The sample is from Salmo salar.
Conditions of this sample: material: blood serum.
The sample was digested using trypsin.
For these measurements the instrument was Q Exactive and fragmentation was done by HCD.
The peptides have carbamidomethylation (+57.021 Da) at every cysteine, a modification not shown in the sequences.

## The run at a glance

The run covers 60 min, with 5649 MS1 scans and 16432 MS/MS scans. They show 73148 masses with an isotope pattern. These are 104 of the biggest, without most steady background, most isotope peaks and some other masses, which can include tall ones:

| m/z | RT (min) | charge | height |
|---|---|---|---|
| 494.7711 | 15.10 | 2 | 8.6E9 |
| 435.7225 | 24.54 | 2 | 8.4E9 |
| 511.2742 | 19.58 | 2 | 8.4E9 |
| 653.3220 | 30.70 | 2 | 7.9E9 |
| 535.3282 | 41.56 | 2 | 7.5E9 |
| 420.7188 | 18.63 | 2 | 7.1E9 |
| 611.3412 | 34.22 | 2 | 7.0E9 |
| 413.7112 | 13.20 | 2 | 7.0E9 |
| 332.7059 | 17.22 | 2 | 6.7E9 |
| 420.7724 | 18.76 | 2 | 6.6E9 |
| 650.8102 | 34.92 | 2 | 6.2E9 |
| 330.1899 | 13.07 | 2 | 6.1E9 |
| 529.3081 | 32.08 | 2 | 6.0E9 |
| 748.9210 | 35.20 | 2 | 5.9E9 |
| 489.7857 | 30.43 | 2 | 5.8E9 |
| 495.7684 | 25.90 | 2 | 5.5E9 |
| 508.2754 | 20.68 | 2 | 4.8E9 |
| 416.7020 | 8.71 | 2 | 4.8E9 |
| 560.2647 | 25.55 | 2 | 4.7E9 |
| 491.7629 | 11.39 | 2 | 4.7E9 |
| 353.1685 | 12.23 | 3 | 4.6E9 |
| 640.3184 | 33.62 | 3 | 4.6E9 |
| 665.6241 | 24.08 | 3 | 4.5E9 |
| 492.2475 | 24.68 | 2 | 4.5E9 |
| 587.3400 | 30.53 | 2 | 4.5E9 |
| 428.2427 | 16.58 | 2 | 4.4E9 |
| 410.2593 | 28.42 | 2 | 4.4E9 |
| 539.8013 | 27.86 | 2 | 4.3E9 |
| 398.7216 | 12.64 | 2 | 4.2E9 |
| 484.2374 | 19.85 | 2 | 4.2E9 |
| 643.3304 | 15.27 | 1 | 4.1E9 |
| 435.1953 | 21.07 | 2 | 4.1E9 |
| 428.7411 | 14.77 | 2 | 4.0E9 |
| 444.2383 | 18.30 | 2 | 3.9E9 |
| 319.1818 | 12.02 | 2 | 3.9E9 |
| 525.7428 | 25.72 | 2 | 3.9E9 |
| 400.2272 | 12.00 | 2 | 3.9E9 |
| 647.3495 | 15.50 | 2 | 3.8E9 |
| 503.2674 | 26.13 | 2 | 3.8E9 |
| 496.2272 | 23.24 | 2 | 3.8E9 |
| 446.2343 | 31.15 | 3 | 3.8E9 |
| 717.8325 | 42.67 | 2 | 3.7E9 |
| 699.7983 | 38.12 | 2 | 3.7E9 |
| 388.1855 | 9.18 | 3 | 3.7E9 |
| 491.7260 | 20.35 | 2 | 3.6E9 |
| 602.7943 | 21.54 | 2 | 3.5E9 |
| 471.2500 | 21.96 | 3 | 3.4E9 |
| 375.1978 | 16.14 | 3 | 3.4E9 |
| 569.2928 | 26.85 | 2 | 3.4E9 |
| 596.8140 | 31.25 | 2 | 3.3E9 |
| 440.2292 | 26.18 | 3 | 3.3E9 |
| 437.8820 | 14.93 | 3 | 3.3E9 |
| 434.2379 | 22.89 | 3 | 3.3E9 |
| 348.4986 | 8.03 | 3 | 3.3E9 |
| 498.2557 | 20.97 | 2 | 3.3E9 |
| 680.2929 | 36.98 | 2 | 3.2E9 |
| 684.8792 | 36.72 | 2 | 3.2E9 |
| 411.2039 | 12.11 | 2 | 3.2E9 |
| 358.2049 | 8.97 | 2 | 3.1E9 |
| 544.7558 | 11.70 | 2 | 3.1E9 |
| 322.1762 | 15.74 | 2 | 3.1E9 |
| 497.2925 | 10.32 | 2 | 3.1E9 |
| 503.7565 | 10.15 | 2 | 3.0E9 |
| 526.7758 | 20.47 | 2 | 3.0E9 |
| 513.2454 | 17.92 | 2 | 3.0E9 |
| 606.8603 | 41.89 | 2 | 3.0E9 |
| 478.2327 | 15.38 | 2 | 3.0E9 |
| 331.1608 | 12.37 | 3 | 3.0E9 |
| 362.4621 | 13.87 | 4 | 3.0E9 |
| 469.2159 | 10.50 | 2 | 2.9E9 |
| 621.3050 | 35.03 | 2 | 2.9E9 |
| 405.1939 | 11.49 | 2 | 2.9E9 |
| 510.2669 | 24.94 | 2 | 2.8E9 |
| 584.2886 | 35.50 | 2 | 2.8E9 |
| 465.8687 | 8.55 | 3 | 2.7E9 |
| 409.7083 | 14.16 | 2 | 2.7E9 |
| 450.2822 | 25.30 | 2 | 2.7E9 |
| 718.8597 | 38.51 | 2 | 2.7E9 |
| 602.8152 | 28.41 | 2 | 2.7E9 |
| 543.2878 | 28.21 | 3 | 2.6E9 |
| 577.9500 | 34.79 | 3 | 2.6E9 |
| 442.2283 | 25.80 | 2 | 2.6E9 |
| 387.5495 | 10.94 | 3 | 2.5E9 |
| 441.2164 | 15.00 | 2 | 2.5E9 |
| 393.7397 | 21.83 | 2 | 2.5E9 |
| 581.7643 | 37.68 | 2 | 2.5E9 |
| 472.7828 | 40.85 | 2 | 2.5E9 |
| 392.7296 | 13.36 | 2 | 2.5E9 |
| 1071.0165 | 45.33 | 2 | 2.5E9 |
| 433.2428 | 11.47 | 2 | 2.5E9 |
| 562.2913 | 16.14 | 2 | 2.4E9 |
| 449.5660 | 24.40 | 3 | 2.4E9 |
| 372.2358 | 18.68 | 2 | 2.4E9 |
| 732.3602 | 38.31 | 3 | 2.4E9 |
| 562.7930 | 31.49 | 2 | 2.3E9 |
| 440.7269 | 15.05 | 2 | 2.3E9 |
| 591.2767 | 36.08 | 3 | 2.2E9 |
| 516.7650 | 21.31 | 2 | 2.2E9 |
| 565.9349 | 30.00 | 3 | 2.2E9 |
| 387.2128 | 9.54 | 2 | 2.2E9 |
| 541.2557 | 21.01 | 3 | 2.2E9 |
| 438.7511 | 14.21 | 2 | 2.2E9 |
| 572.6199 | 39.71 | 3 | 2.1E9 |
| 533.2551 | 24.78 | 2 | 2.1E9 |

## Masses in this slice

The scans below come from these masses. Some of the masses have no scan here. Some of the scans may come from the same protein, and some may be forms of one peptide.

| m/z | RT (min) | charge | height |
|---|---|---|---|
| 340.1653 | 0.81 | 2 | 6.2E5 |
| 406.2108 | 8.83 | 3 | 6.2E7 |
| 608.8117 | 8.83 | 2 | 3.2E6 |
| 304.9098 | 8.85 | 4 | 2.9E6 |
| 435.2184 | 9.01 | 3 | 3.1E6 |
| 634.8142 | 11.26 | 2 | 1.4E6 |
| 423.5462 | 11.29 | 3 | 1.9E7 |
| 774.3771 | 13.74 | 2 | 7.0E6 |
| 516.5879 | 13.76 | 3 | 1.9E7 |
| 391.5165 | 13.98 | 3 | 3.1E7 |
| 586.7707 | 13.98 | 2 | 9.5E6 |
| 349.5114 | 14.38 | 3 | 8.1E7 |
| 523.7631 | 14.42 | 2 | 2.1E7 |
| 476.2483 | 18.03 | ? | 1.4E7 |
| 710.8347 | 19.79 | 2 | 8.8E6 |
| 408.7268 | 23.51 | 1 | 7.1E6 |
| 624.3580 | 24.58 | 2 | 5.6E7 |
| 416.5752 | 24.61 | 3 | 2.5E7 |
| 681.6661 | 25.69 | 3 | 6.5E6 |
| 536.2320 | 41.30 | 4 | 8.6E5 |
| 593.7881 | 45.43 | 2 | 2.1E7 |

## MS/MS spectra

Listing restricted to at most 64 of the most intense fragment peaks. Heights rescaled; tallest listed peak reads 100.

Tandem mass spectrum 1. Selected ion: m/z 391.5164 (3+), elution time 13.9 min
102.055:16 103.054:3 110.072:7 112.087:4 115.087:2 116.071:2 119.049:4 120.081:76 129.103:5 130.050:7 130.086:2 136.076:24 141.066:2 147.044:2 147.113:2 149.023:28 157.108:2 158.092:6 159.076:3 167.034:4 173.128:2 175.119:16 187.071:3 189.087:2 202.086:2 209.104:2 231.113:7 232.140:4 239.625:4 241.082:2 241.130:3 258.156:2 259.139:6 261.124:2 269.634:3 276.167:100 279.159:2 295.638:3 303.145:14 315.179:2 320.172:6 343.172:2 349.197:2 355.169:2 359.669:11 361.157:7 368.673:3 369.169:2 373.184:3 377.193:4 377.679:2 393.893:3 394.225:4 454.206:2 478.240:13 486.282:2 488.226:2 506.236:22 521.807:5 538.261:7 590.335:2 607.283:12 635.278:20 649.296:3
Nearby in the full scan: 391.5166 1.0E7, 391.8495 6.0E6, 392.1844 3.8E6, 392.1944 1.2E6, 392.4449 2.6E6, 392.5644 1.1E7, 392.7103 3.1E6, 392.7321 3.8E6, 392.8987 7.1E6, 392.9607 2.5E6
Potential peptides:
- YRGEEFDTR: 0.99
Explained peaks: 102.055 = imm E, 112.087 = imm R-NH3, 120.081 = imm F, 136.076 = imm Y, 157.108 = y1-H2O, 158.092 = y1-NH3, 159.076 = int. GE-CO, 175.119 = y1, 187.071 = int. GE, 258.156 = y2-H2O, 259.139 = y2-NH3, 261.124 = y4-NH3(2+), 269.634 = y4(2+), 276.167 = y2, 303.145 = b2-NH3, 320.172 = b2, 343.172 = int. RGE, 349.197 = a3, 373.184 = y3-H2O, 377.193 = b3, 478.240 = a4, 488.226 = b4-H2O, 506.236 = b4, 538.261 = y4, 607.283 = a5, 635.278 = b5, 649.296 = y5-H2O

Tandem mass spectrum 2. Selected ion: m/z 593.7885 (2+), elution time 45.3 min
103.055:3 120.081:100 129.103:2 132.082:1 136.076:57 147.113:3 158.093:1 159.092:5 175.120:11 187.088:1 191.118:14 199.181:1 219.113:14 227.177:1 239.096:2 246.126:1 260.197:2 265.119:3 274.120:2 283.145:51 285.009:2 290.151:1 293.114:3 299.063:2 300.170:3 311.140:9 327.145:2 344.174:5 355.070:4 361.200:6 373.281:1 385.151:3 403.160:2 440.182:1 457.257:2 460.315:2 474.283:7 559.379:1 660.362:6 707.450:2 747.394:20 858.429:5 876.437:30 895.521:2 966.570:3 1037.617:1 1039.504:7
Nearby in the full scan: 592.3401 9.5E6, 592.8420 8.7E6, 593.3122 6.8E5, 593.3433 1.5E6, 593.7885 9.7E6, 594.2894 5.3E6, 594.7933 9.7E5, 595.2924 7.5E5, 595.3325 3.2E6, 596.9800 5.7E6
Potential peptides:
- FYESWLWR: 0.99
Explained peaks: 120.081 = imm F, 136.076 = imm Y, 158.093 = y1-NH3, 159.092 = imm W, 175.120 = y1, 246.126 = int. SW-CO, 265.119 = int. YE-CO, 274.120 = int. SW, 283.145 = a2, 293.114 = int. YE, 300.170 = int. WL, 311.140 = b2, 344.174 = y2-NH3, 361.200 = y2, 385.151 = int. ESW-H2O, 403.160 = int. ESW, 440.182 = b3, 457.257 = y3-NH3, 474.283 = y3, 660.362 = y4, 747.394 = y5, 858.429 = y6-H2O, 876.437 = y6, 1039.504 = y7
Likely co-fragmented peptide: FAASTFVSILK/2 at m/z 592.34, with 147.113 = y1, 219.113 = b2, 260.197 = y2, 290.151 = b3, 373.281 = y3, 460.315 = y4, 559.379 = y5

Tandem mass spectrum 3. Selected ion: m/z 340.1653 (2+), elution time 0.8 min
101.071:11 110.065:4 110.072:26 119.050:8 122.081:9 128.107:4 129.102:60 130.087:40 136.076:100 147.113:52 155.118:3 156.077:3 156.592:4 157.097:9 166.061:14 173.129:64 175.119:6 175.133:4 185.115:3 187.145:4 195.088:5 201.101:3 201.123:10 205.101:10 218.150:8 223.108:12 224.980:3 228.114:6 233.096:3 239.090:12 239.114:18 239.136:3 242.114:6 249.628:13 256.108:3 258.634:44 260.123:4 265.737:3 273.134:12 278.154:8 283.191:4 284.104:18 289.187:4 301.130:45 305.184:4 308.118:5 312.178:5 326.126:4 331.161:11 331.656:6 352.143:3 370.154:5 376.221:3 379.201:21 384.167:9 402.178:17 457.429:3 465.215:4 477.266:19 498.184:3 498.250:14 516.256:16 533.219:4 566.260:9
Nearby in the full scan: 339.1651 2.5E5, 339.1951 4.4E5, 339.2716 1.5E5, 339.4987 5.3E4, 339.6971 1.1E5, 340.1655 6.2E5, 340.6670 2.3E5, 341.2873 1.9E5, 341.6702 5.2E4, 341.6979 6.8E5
Potential peptides: no reliable match

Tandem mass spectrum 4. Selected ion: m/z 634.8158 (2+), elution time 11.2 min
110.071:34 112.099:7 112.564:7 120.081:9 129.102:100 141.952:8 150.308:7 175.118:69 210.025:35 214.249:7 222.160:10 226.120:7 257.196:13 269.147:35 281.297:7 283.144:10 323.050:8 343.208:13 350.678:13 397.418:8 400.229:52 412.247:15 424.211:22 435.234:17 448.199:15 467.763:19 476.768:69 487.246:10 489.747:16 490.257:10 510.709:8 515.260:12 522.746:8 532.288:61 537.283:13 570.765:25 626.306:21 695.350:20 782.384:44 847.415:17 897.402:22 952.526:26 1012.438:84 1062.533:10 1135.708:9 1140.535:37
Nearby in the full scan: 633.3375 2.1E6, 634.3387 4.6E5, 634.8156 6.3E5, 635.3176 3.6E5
Potential peptides:
- KKDDSYPPYR: 0.99
Explained peaks: 175.118 = y1, 257.196 = b2, 435.234 = y3, 487.246 = b4, 515.260 = y4-NH3, 532.288 = y4, 570.765 = y9(2+), 626.306 = parent-NH3(2+), 695.350 = y5, 782.384 = y6, 897.402 = y7, 1012.438 = y8, 1140.535 = y9

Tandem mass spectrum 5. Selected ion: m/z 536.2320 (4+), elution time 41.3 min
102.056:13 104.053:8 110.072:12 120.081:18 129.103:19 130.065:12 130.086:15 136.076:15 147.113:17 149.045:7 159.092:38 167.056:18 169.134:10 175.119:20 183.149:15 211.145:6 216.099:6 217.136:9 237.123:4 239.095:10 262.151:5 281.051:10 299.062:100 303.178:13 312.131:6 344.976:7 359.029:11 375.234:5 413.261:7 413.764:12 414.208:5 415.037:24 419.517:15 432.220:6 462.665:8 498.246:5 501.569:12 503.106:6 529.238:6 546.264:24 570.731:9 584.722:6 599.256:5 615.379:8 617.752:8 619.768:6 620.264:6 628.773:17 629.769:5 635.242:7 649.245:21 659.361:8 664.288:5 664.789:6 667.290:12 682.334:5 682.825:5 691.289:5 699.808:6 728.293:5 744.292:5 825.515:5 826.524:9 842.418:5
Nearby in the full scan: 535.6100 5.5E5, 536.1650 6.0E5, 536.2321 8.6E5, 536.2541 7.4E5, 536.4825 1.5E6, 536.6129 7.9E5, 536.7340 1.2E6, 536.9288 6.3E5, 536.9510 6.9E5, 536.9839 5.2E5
Potential peptides:
- SSHMTEAAAPFEWLNEQR + a potassium ion in place of a proton (+37.956 Da) (site open): 0.90
Explained peaks: 102.056 = imm E, 104.053 = imm M, 110.072 = imm H, 120.081 = imm F, 159.092 = imm W, 175.119 = y1, 303.178 = y2, 312.131 = b3, 414.208 = y3-H2O, 432.220 = y3, 529.238 = y4-NH3, 546.264 = y4, 619.768 = y9-H2O(2+), 620.264 = y9-NH3(2+), 628.773 = y9(2+), 649.245 = b12(2+), 664.288 = y10(2+), 664.789 = y10(2+) isotope, 691.289 = y11-NH3(2+), 699.808 = y11(2+), 744.292 = b7

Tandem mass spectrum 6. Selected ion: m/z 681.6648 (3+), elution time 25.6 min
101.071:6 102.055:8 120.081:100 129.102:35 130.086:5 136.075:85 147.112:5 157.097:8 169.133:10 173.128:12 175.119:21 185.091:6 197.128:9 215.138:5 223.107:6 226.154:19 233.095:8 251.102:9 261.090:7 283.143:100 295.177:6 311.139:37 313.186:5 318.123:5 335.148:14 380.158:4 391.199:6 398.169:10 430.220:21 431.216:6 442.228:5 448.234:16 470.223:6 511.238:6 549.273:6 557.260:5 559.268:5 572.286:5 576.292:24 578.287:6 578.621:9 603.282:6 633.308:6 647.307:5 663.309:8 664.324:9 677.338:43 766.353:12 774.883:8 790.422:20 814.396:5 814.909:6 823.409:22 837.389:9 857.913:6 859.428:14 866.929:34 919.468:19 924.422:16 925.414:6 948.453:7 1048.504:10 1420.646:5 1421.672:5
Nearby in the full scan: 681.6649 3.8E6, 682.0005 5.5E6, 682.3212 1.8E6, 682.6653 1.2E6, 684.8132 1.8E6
Potential peptides:
- FYSPKEDKEELTQICR: 0.99
Explained peaks: 101.071 = imm Q, 102.055 = imm E, 120.081 = imm F, 136.075 = imm Y, 157.097 = int. SP-CO, 175.119 = y1, 185.091 = int. SP, 197.128 = int. LT-H2O, 215.138 = int. LT, 223.107 = int. YS-CO, 226.154 = int. PK, 251.102 = int. YS, 283.143 = a2, 295.177 = int. SPK-H2O, 311.139 = b2, 313.186 = int. SPK, 318.123 = y2-NH3, 335.148 = y2, 380.158 = b3-H2O, 398.169 = b3, 430.220 = y3-H2O, 442.228 = int. SPKE, 448.234 = y3, 470.223 = int. PKED, 549.273 = y13(3+), 559.268 = y4-NH3, 576.292 = y4, 578.287 = y14(3+), 578.621 = y14(3+) isotope, 677.338 = y5, 774.883 = y12(2+), 790.422 = y6, 814.396 = y13-H2O(2+), 814.909 = y13-NH3(2+), 823.409 = y13(2+), 857.913 = y14-H2O(2+), 866.929 = y14(2+), 919.468 = y7, 948.453 = y15(2+), 1048.504 = y8

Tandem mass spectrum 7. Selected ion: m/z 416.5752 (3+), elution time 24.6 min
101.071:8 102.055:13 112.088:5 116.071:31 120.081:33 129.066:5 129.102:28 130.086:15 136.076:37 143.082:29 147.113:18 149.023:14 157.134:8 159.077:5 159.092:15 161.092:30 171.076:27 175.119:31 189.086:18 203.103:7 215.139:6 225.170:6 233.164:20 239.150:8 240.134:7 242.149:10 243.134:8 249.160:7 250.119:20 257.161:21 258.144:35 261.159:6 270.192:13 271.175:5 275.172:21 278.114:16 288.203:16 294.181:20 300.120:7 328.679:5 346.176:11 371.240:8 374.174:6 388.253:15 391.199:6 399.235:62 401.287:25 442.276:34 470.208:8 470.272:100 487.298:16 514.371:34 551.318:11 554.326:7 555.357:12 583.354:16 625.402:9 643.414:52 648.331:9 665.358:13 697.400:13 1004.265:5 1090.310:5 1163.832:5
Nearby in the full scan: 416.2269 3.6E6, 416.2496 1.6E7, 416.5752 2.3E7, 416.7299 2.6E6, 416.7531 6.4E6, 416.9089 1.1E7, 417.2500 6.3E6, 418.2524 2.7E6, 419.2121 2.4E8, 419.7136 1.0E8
Potential peptides:
- RLEAINYIQK: 0.99
Explained peaks: 101.071 = imm Q, 102.055 = imm E, 112.088 = imm R-NH3, 129.102 = y1-H2O, 130.086 = y1-NH3, 136.076 = imm Y, 147.113 = y1, 257.161 = y2-H2O, 258.144 = y2-NH3, 270.192 = b2, 275.172 = y2, 371.240 = a3, 388.253 = y3, 391.199 = int. INY, 399.235 = b3, 442.276 = a4, 470.272 = b4, 551.318 = y4, 555.357 = a5, 583.354 = b5, 648.331 = y5-NH3, 665.358 = y5, 697.400 = b6

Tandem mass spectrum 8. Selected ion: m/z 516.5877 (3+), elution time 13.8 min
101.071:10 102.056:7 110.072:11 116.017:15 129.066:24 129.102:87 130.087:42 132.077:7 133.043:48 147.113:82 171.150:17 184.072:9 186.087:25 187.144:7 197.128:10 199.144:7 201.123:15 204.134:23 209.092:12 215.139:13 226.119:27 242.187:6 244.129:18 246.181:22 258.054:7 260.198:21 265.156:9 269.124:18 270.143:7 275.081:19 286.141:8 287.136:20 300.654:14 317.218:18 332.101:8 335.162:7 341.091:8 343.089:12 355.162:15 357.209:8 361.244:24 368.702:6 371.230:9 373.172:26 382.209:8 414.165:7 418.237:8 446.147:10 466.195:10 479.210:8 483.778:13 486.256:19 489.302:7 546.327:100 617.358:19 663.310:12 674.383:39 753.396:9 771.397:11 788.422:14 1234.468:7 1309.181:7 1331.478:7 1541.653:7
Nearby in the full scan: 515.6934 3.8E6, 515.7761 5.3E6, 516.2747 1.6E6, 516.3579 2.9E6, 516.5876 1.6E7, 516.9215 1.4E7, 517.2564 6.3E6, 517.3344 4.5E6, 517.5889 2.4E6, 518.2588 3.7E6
Potential peptides:
- DKELNCNGAGQTIK: 0.99
Explained peaks: 101.071 = imm Q, 102.056 = imm E, 129.066 = int. GA, 129.102 = y1-H2O, 130.087 = y1-NH3, 133.043 = imm C(cam), 147.113 = y1, 186.087 = int. GQ, 187.144 = int. TI-CO, 197.128 = int. TI-H2O, 215.139 = int. TI, 226.119 = b2-H2O, 242.187 = y2-H2O, 244.129 = b2, 260.198 = y2, 265.156 = y5-NH3(2+), 269.124 = int. GQT-H2O, 275.081 = int. NC, 287.136 = int. GQT, 300.654 = b5(2+), 332.101 = int. CNG, 355.162 = b3-H2O, 361.244 = y3, 371.230 = int. KEL, 373.172 = b3, 446.147 = int. NCNG, 466.195 = b8(2+), 486.256 = b4, 489.302 = y4, 546.327 = y5, 617.358 = y6, 674.383 = y7, 771.397 = y8-NH3, 788.422 = y8

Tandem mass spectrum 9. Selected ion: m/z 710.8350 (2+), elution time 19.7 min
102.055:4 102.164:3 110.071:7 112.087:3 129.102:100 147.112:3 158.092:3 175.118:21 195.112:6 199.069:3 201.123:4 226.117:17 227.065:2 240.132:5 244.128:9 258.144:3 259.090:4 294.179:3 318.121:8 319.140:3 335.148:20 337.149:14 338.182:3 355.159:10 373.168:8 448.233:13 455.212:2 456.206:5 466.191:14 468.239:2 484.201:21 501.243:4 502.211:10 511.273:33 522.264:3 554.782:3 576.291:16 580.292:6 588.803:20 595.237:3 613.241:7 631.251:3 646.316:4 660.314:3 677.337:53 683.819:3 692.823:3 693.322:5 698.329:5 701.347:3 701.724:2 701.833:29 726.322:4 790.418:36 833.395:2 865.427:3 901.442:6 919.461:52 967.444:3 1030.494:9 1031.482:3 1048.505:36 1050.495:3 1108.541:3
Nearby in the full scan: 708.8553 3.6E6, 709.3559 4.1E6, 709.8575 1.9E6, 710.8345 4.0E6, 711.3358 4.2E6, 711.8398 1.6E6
Compared with scan 6, this peptide measures about 622.32 Da lighter. Recurring here: scan 6's y1, y2, y3, y4, y5, y6, y7 and y8.
Potential peptides:
- EDKEELTQICR: 0.90
Explained peaks: 102.055 = a1, 112.087 = imm R-NH3, 158.092 = y1-NH3, 175.118 = y1, 227.065 = b2-H2O, 240.132 = int. KE-H2O, 244.128 = int. DK, 258.144 = int. KE, 259.090 = int. EE, 318.121 = y2-NH3, 335.148 = y2, 355.159 = b3-H2O, 373.168 = b3, 448.233 = y3, 484.201 = b4-H2O, 502.211 = b4, 576.291 = y4, 580.292 = y9-NH3(2+), 588.803 = y9(2+), 613.241 = b5-H2O, 631.251 = b5, 646.316 = y10(2+), 660.314 = y5-NH3, 677.337 = y5, 701.833 = parent-H2O(2+), 726.322 = b6-H2O, 790.418 = y6, 919.461 = y7, 1030.494 = y8-H2O, 1031.482 = y8-NH3, 1048.505 = y8

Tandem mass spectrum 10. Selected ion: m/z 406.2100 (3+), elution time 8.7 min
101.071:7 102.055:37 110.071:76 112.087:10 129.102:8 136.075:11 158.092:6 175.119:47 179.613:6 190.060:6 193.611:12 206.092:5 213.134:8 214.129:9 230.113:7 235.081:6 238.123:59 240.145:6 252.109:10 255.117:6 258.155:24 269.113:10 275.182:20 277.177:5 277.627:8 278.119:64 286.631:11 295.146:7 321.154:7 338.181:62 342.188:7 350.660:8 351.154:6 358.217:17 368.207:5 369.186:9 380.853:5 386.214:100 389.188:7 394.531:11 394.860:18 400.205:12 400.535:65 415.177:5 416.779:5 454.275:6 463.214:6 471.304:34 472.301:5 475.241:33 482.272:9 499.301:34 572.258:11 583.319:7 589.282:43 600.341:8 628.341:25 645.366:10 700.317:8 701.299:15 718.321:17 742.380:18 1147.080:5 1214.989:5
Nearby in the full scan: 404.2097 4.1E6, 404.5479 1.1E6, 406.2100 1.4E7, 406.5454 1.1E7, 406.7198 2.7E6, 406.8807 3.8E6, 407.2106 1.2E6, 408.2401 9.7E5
Potential peptides:
- RTQLENHYR: 0.99
Explained peaks: 101.071 = imm Q, 102.055 = imm E, 110.071 = imm H, 112.087 = imm R-NH3, 136.075 = imm Y, 158.092 = y1-NH3, 175.119 = y1, 193.611 = b3(2+), 230.113 = int. TQ, 238.123 = y3(2+), 240.145 = b2-H2O, 252.109 = int. NH, 258.155 = b2, 286.631 = y4-NH3(2+), 295.146 = y4(2+), 321.154 = y2-NH3, 338.181 = y2, 350.660 = y5-H2O(2+), 351.154 = y5-NH3(2+), 358.217 = a3, 368.207 = b3-H2O, 369.186 = b3-NH3, 386.214 = b3, 400.205 = parent-H2O(3+), 400.535 = parent-NH3(3+), 471.304 = a4, 475.241 = y3, 482.272 = b4-NH3, 499.301 = b4, 572.258 = y4-NH3, 589.282 = y4, 600.341 = a5, 628.341 = b5, 700.317 = y5-H2O, 701.299 = y5-NH3, 718.321 = y5, 742.380 = b6

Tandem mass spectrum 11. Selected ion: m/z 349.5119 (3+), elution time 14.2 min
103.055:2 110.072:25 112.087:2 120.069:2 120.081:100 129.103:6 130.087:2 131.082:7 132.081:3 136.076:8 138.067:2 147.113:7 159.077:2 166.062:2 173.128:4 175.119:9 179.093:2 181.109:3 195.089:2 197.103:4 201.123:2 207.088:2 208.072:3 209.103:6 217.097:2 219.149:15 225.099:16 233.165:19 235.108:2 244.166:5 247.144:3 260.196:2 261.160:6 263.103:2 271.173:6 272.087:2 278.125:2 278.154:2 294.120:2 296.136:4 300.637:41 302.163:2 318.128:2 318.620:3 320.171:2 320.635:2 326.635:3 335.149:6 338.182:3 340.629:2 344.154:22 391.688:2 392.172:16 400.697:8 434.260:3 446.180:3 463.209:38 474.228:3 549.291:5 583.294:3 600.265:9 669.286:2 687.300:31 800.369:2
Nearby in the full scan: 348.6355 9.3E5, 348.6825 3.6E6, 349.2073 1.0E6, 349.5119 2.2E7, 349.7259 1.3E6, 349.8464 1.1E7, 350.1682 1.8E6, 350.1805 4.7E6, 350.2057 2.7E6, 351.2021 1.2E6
Potential peptides:
- VFLSHAGCR: 0.99
Explained peaks: 110.072 = imm H, 112.087 = imm R-NH3, 120.081 = imm F, 173.128 = int. LS-CO, 175.119 = y1, 181.109 = int. HA-CO, 197.103 = int. SH-CO, 201.123 = int. LS, 207.088 = int. SH-H2O, 209.103 = int. HA, 219.149 = a2, 225.099 = int. SH, 233.165 = int. FL-CO, 247.144 = b2, 261.160 = int. FL, 278.125 = int. SHA-H2O, 296.136 = int. SHA, 300.637 = y5(2+), 320.171 = int. LSH-H2O, 335.149 = y2, 338.182 = int. LSH, 344.154 = y6(2+), 391.688 = y7-H2O(2+), 392.172 = y3, 400.697 = y7(2+), 446.180 = y4-NH3, 463.209 = y4, 474.228 = y8(2+), 600.265 = y5, 669.286 = y6-H2O, 687.300 = y6

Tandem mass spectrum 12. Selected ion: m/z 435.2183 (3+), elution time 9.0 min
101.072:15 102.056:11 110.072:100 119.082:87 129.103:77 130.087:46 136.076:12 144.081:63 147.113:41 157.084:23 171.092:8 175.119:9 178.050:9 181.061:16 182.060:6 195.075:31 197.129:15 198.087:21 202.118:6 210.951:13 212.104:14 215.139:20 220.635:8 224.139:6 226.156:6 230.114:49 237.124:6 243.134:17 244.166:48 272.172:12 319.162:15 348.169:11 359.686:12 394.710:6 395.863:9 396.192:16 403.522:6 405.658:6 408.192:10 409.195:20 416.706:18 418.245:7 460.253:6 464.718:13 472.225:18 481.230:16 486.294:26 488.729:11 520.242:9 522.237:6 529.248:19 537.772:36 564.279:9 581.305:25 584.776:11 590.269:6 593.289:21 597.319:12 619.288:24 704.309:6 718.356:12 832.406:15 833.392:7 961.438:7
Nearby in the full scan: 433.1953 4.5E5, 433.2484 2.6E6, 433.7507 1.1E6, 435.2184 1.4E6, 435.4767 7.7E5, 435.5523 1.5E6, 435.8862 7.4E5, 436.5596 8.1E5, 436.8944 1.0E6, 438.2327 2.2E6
Potential peptides:
- TQLENHYRDK: 0.99
Explained peaks: 101.072 = imm Q, 102.056 = imm E, 110.072 = imm H, 129.103 = y1-H2O, 130.087 = y1-NH3, 136.076 = imm Y, 147.113 = y1, 202.118 = a2, 212.104 = b2-H2O, 230.114 = b2, 359.686 = y5(2+), 408.192 = y6-NH3(2+), 416.706 = y6(2+), 418.245 = y3, 472.225 = y7-H2O(2+), 481.230 = y7(2+), 537.772 = y8(2+), 564.279 = y4-NH3, 581.305 = y4, 593.289 = y9-NH3(2+), 832.406 = y6

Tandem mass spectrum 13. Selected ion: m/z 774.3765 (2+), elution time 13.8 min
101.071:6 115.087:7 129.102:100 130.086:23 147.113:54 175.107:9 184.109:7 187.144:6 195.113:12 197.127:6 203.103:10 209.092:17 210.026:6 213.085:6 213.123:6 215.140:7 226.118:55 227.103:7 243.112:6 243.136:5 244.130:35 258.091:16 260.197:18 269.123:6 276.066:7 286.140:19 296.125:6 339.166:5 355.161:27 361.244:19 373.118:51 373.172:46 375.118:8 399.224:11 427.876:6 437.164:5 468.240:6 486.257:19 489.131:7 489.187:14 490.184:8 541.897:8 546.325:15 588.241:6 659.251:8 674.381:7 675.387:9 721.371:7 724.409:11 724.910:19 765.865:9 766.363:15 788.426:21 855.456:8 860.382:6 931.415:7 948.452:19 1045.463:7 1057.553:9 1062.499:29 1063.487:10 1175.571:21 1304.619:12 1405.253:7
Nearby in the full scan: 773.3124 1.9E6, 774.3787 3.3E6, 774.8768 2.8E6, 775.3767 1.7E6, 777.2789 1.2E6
Same neutral mass as scan 8, at another charge and at about the same time. Shared peaks include scan 8's b3, b4, y1, y2, y3, y5, y7 and y8.
Potential peptides:
- DKELNCNGAGQTIK: 0.99
Explained peaks: 101.071 = imm Q, 129.102 = y1-H2O, 130.086 = y1-NH3, 147.113 = y1, 187.144 = int. TI-CO, 197.127 = int. TI-H2O, 215.140 = int. TI, 226.118 = b2-H2O, 227.103 = b2-NH3, 243.136 = int. EL, 244.130 = b2, 260.197 = y2, 355.161 = b3-H2O, 361.244 = y3, 373.172 = b3, 468.240 = b4-H2O, 486.257 = b4, 546.325 = y5, 674.381 = y7, 765.865 = parent-NH3(2+), 766.363 = parent-NH3(2+) isotope, 788.426 = y8, 948.452 = y9, 1062.499 = y10, 1304.619 = y12

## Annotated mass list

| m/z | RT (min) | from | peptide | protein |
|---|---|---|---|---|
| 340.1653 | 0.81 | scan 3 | unassigned | - |
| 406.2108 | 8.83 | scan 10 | RTQLENHYR | Venom factor isoform X1 (A0ABM3DZ83) |
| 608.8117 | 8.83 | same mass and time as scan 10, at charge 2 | RTQLENHYR | Venom factor isoform X1 (A0ABM3DZ83) |
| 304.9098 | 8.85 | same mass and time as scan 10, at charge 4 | RTQLENHYR | Venom factor isoform X1 (A0ABM3DZ83) |
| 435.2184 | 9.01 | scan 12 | TQLENHYRDK | Venom factor isoform X1 (A0ABM3DZ83) |
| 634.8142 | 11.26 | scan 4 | KKDDSYPPYR | Venom factor isoform X1 (A0ABM3DZ83) |
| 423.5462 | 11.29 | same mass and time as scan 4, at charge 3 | KKDDSYPPYR | Venom factor isoform X1 (A0ABM3DZ83) |
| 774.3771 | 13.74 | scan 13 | DKELNCNGAGQTIK | Venom factor isoform X1 (A0ABM3DZ83) |
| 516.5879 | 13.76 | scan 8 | DKELNCNGAGQTIK | Venom factor isoform X1 (A0ABM3DZ83) |
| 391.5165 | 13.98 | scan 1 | YRGEEFDTR | Venom factor isoform X1 (A0ABM3DZ83) |
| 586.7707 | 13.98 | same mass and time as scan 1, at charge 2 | YRGEEFDTR | Venom factor isoform X1 (A0ABM3DZ83) |
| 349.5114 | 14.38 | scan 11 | VFLSHAGCR | Venom factor isoform X1 (A0ABM3DZ83) |
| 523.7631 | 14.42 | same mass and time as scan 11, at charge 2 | VFLSHAGCR | Venom factor isoform X1 (A0ABM3DZ83) |
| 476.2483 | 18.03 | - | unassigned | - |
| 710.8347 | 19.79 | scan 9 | EDKEELTQICR | Venom factor isoform X1 (A0ABM3DZ83) |
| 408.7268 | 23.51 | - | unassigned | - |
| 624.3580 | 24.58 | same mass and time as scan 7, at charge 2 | RLEAINYIQK | Venom factor isoform X1 (A0ABM3DZ83) |
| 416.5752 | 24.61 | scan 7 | RLEAINYIQK | Venom factor isoform X1 (A0ABM3DZ83) |
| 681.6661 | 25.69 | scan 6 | FYSPKEDKEELTQICR | Venom factor isoform X1 (A0ABM3DZ83) |
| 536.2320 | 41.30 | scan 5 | SSHMTEAAAPFEWLNEQR with a potassium ion in place of a proton (+37.956 Da) (unlocalised) | Venom factor isoform X1 (A0ABM3DZ83) |
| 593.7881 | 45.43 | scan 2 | FYESWLWR | Venom factor isoform X1 (A0ABM3DZ83) |

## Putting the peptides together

- Scans 1, 2, 4, 5, 6, 7, 8, 9, 10, 11, 12 and 13: 11 peptides of Venom factor isoform X1 (LOC106592053, A0ABM3DZ83). These scans cover residues 715-725, 768-776, 868-875, 1144-1153, 1163-1172, 1258-1271, 1350-1367, 1598-1613 and 1689-1697 of its 1774 residues.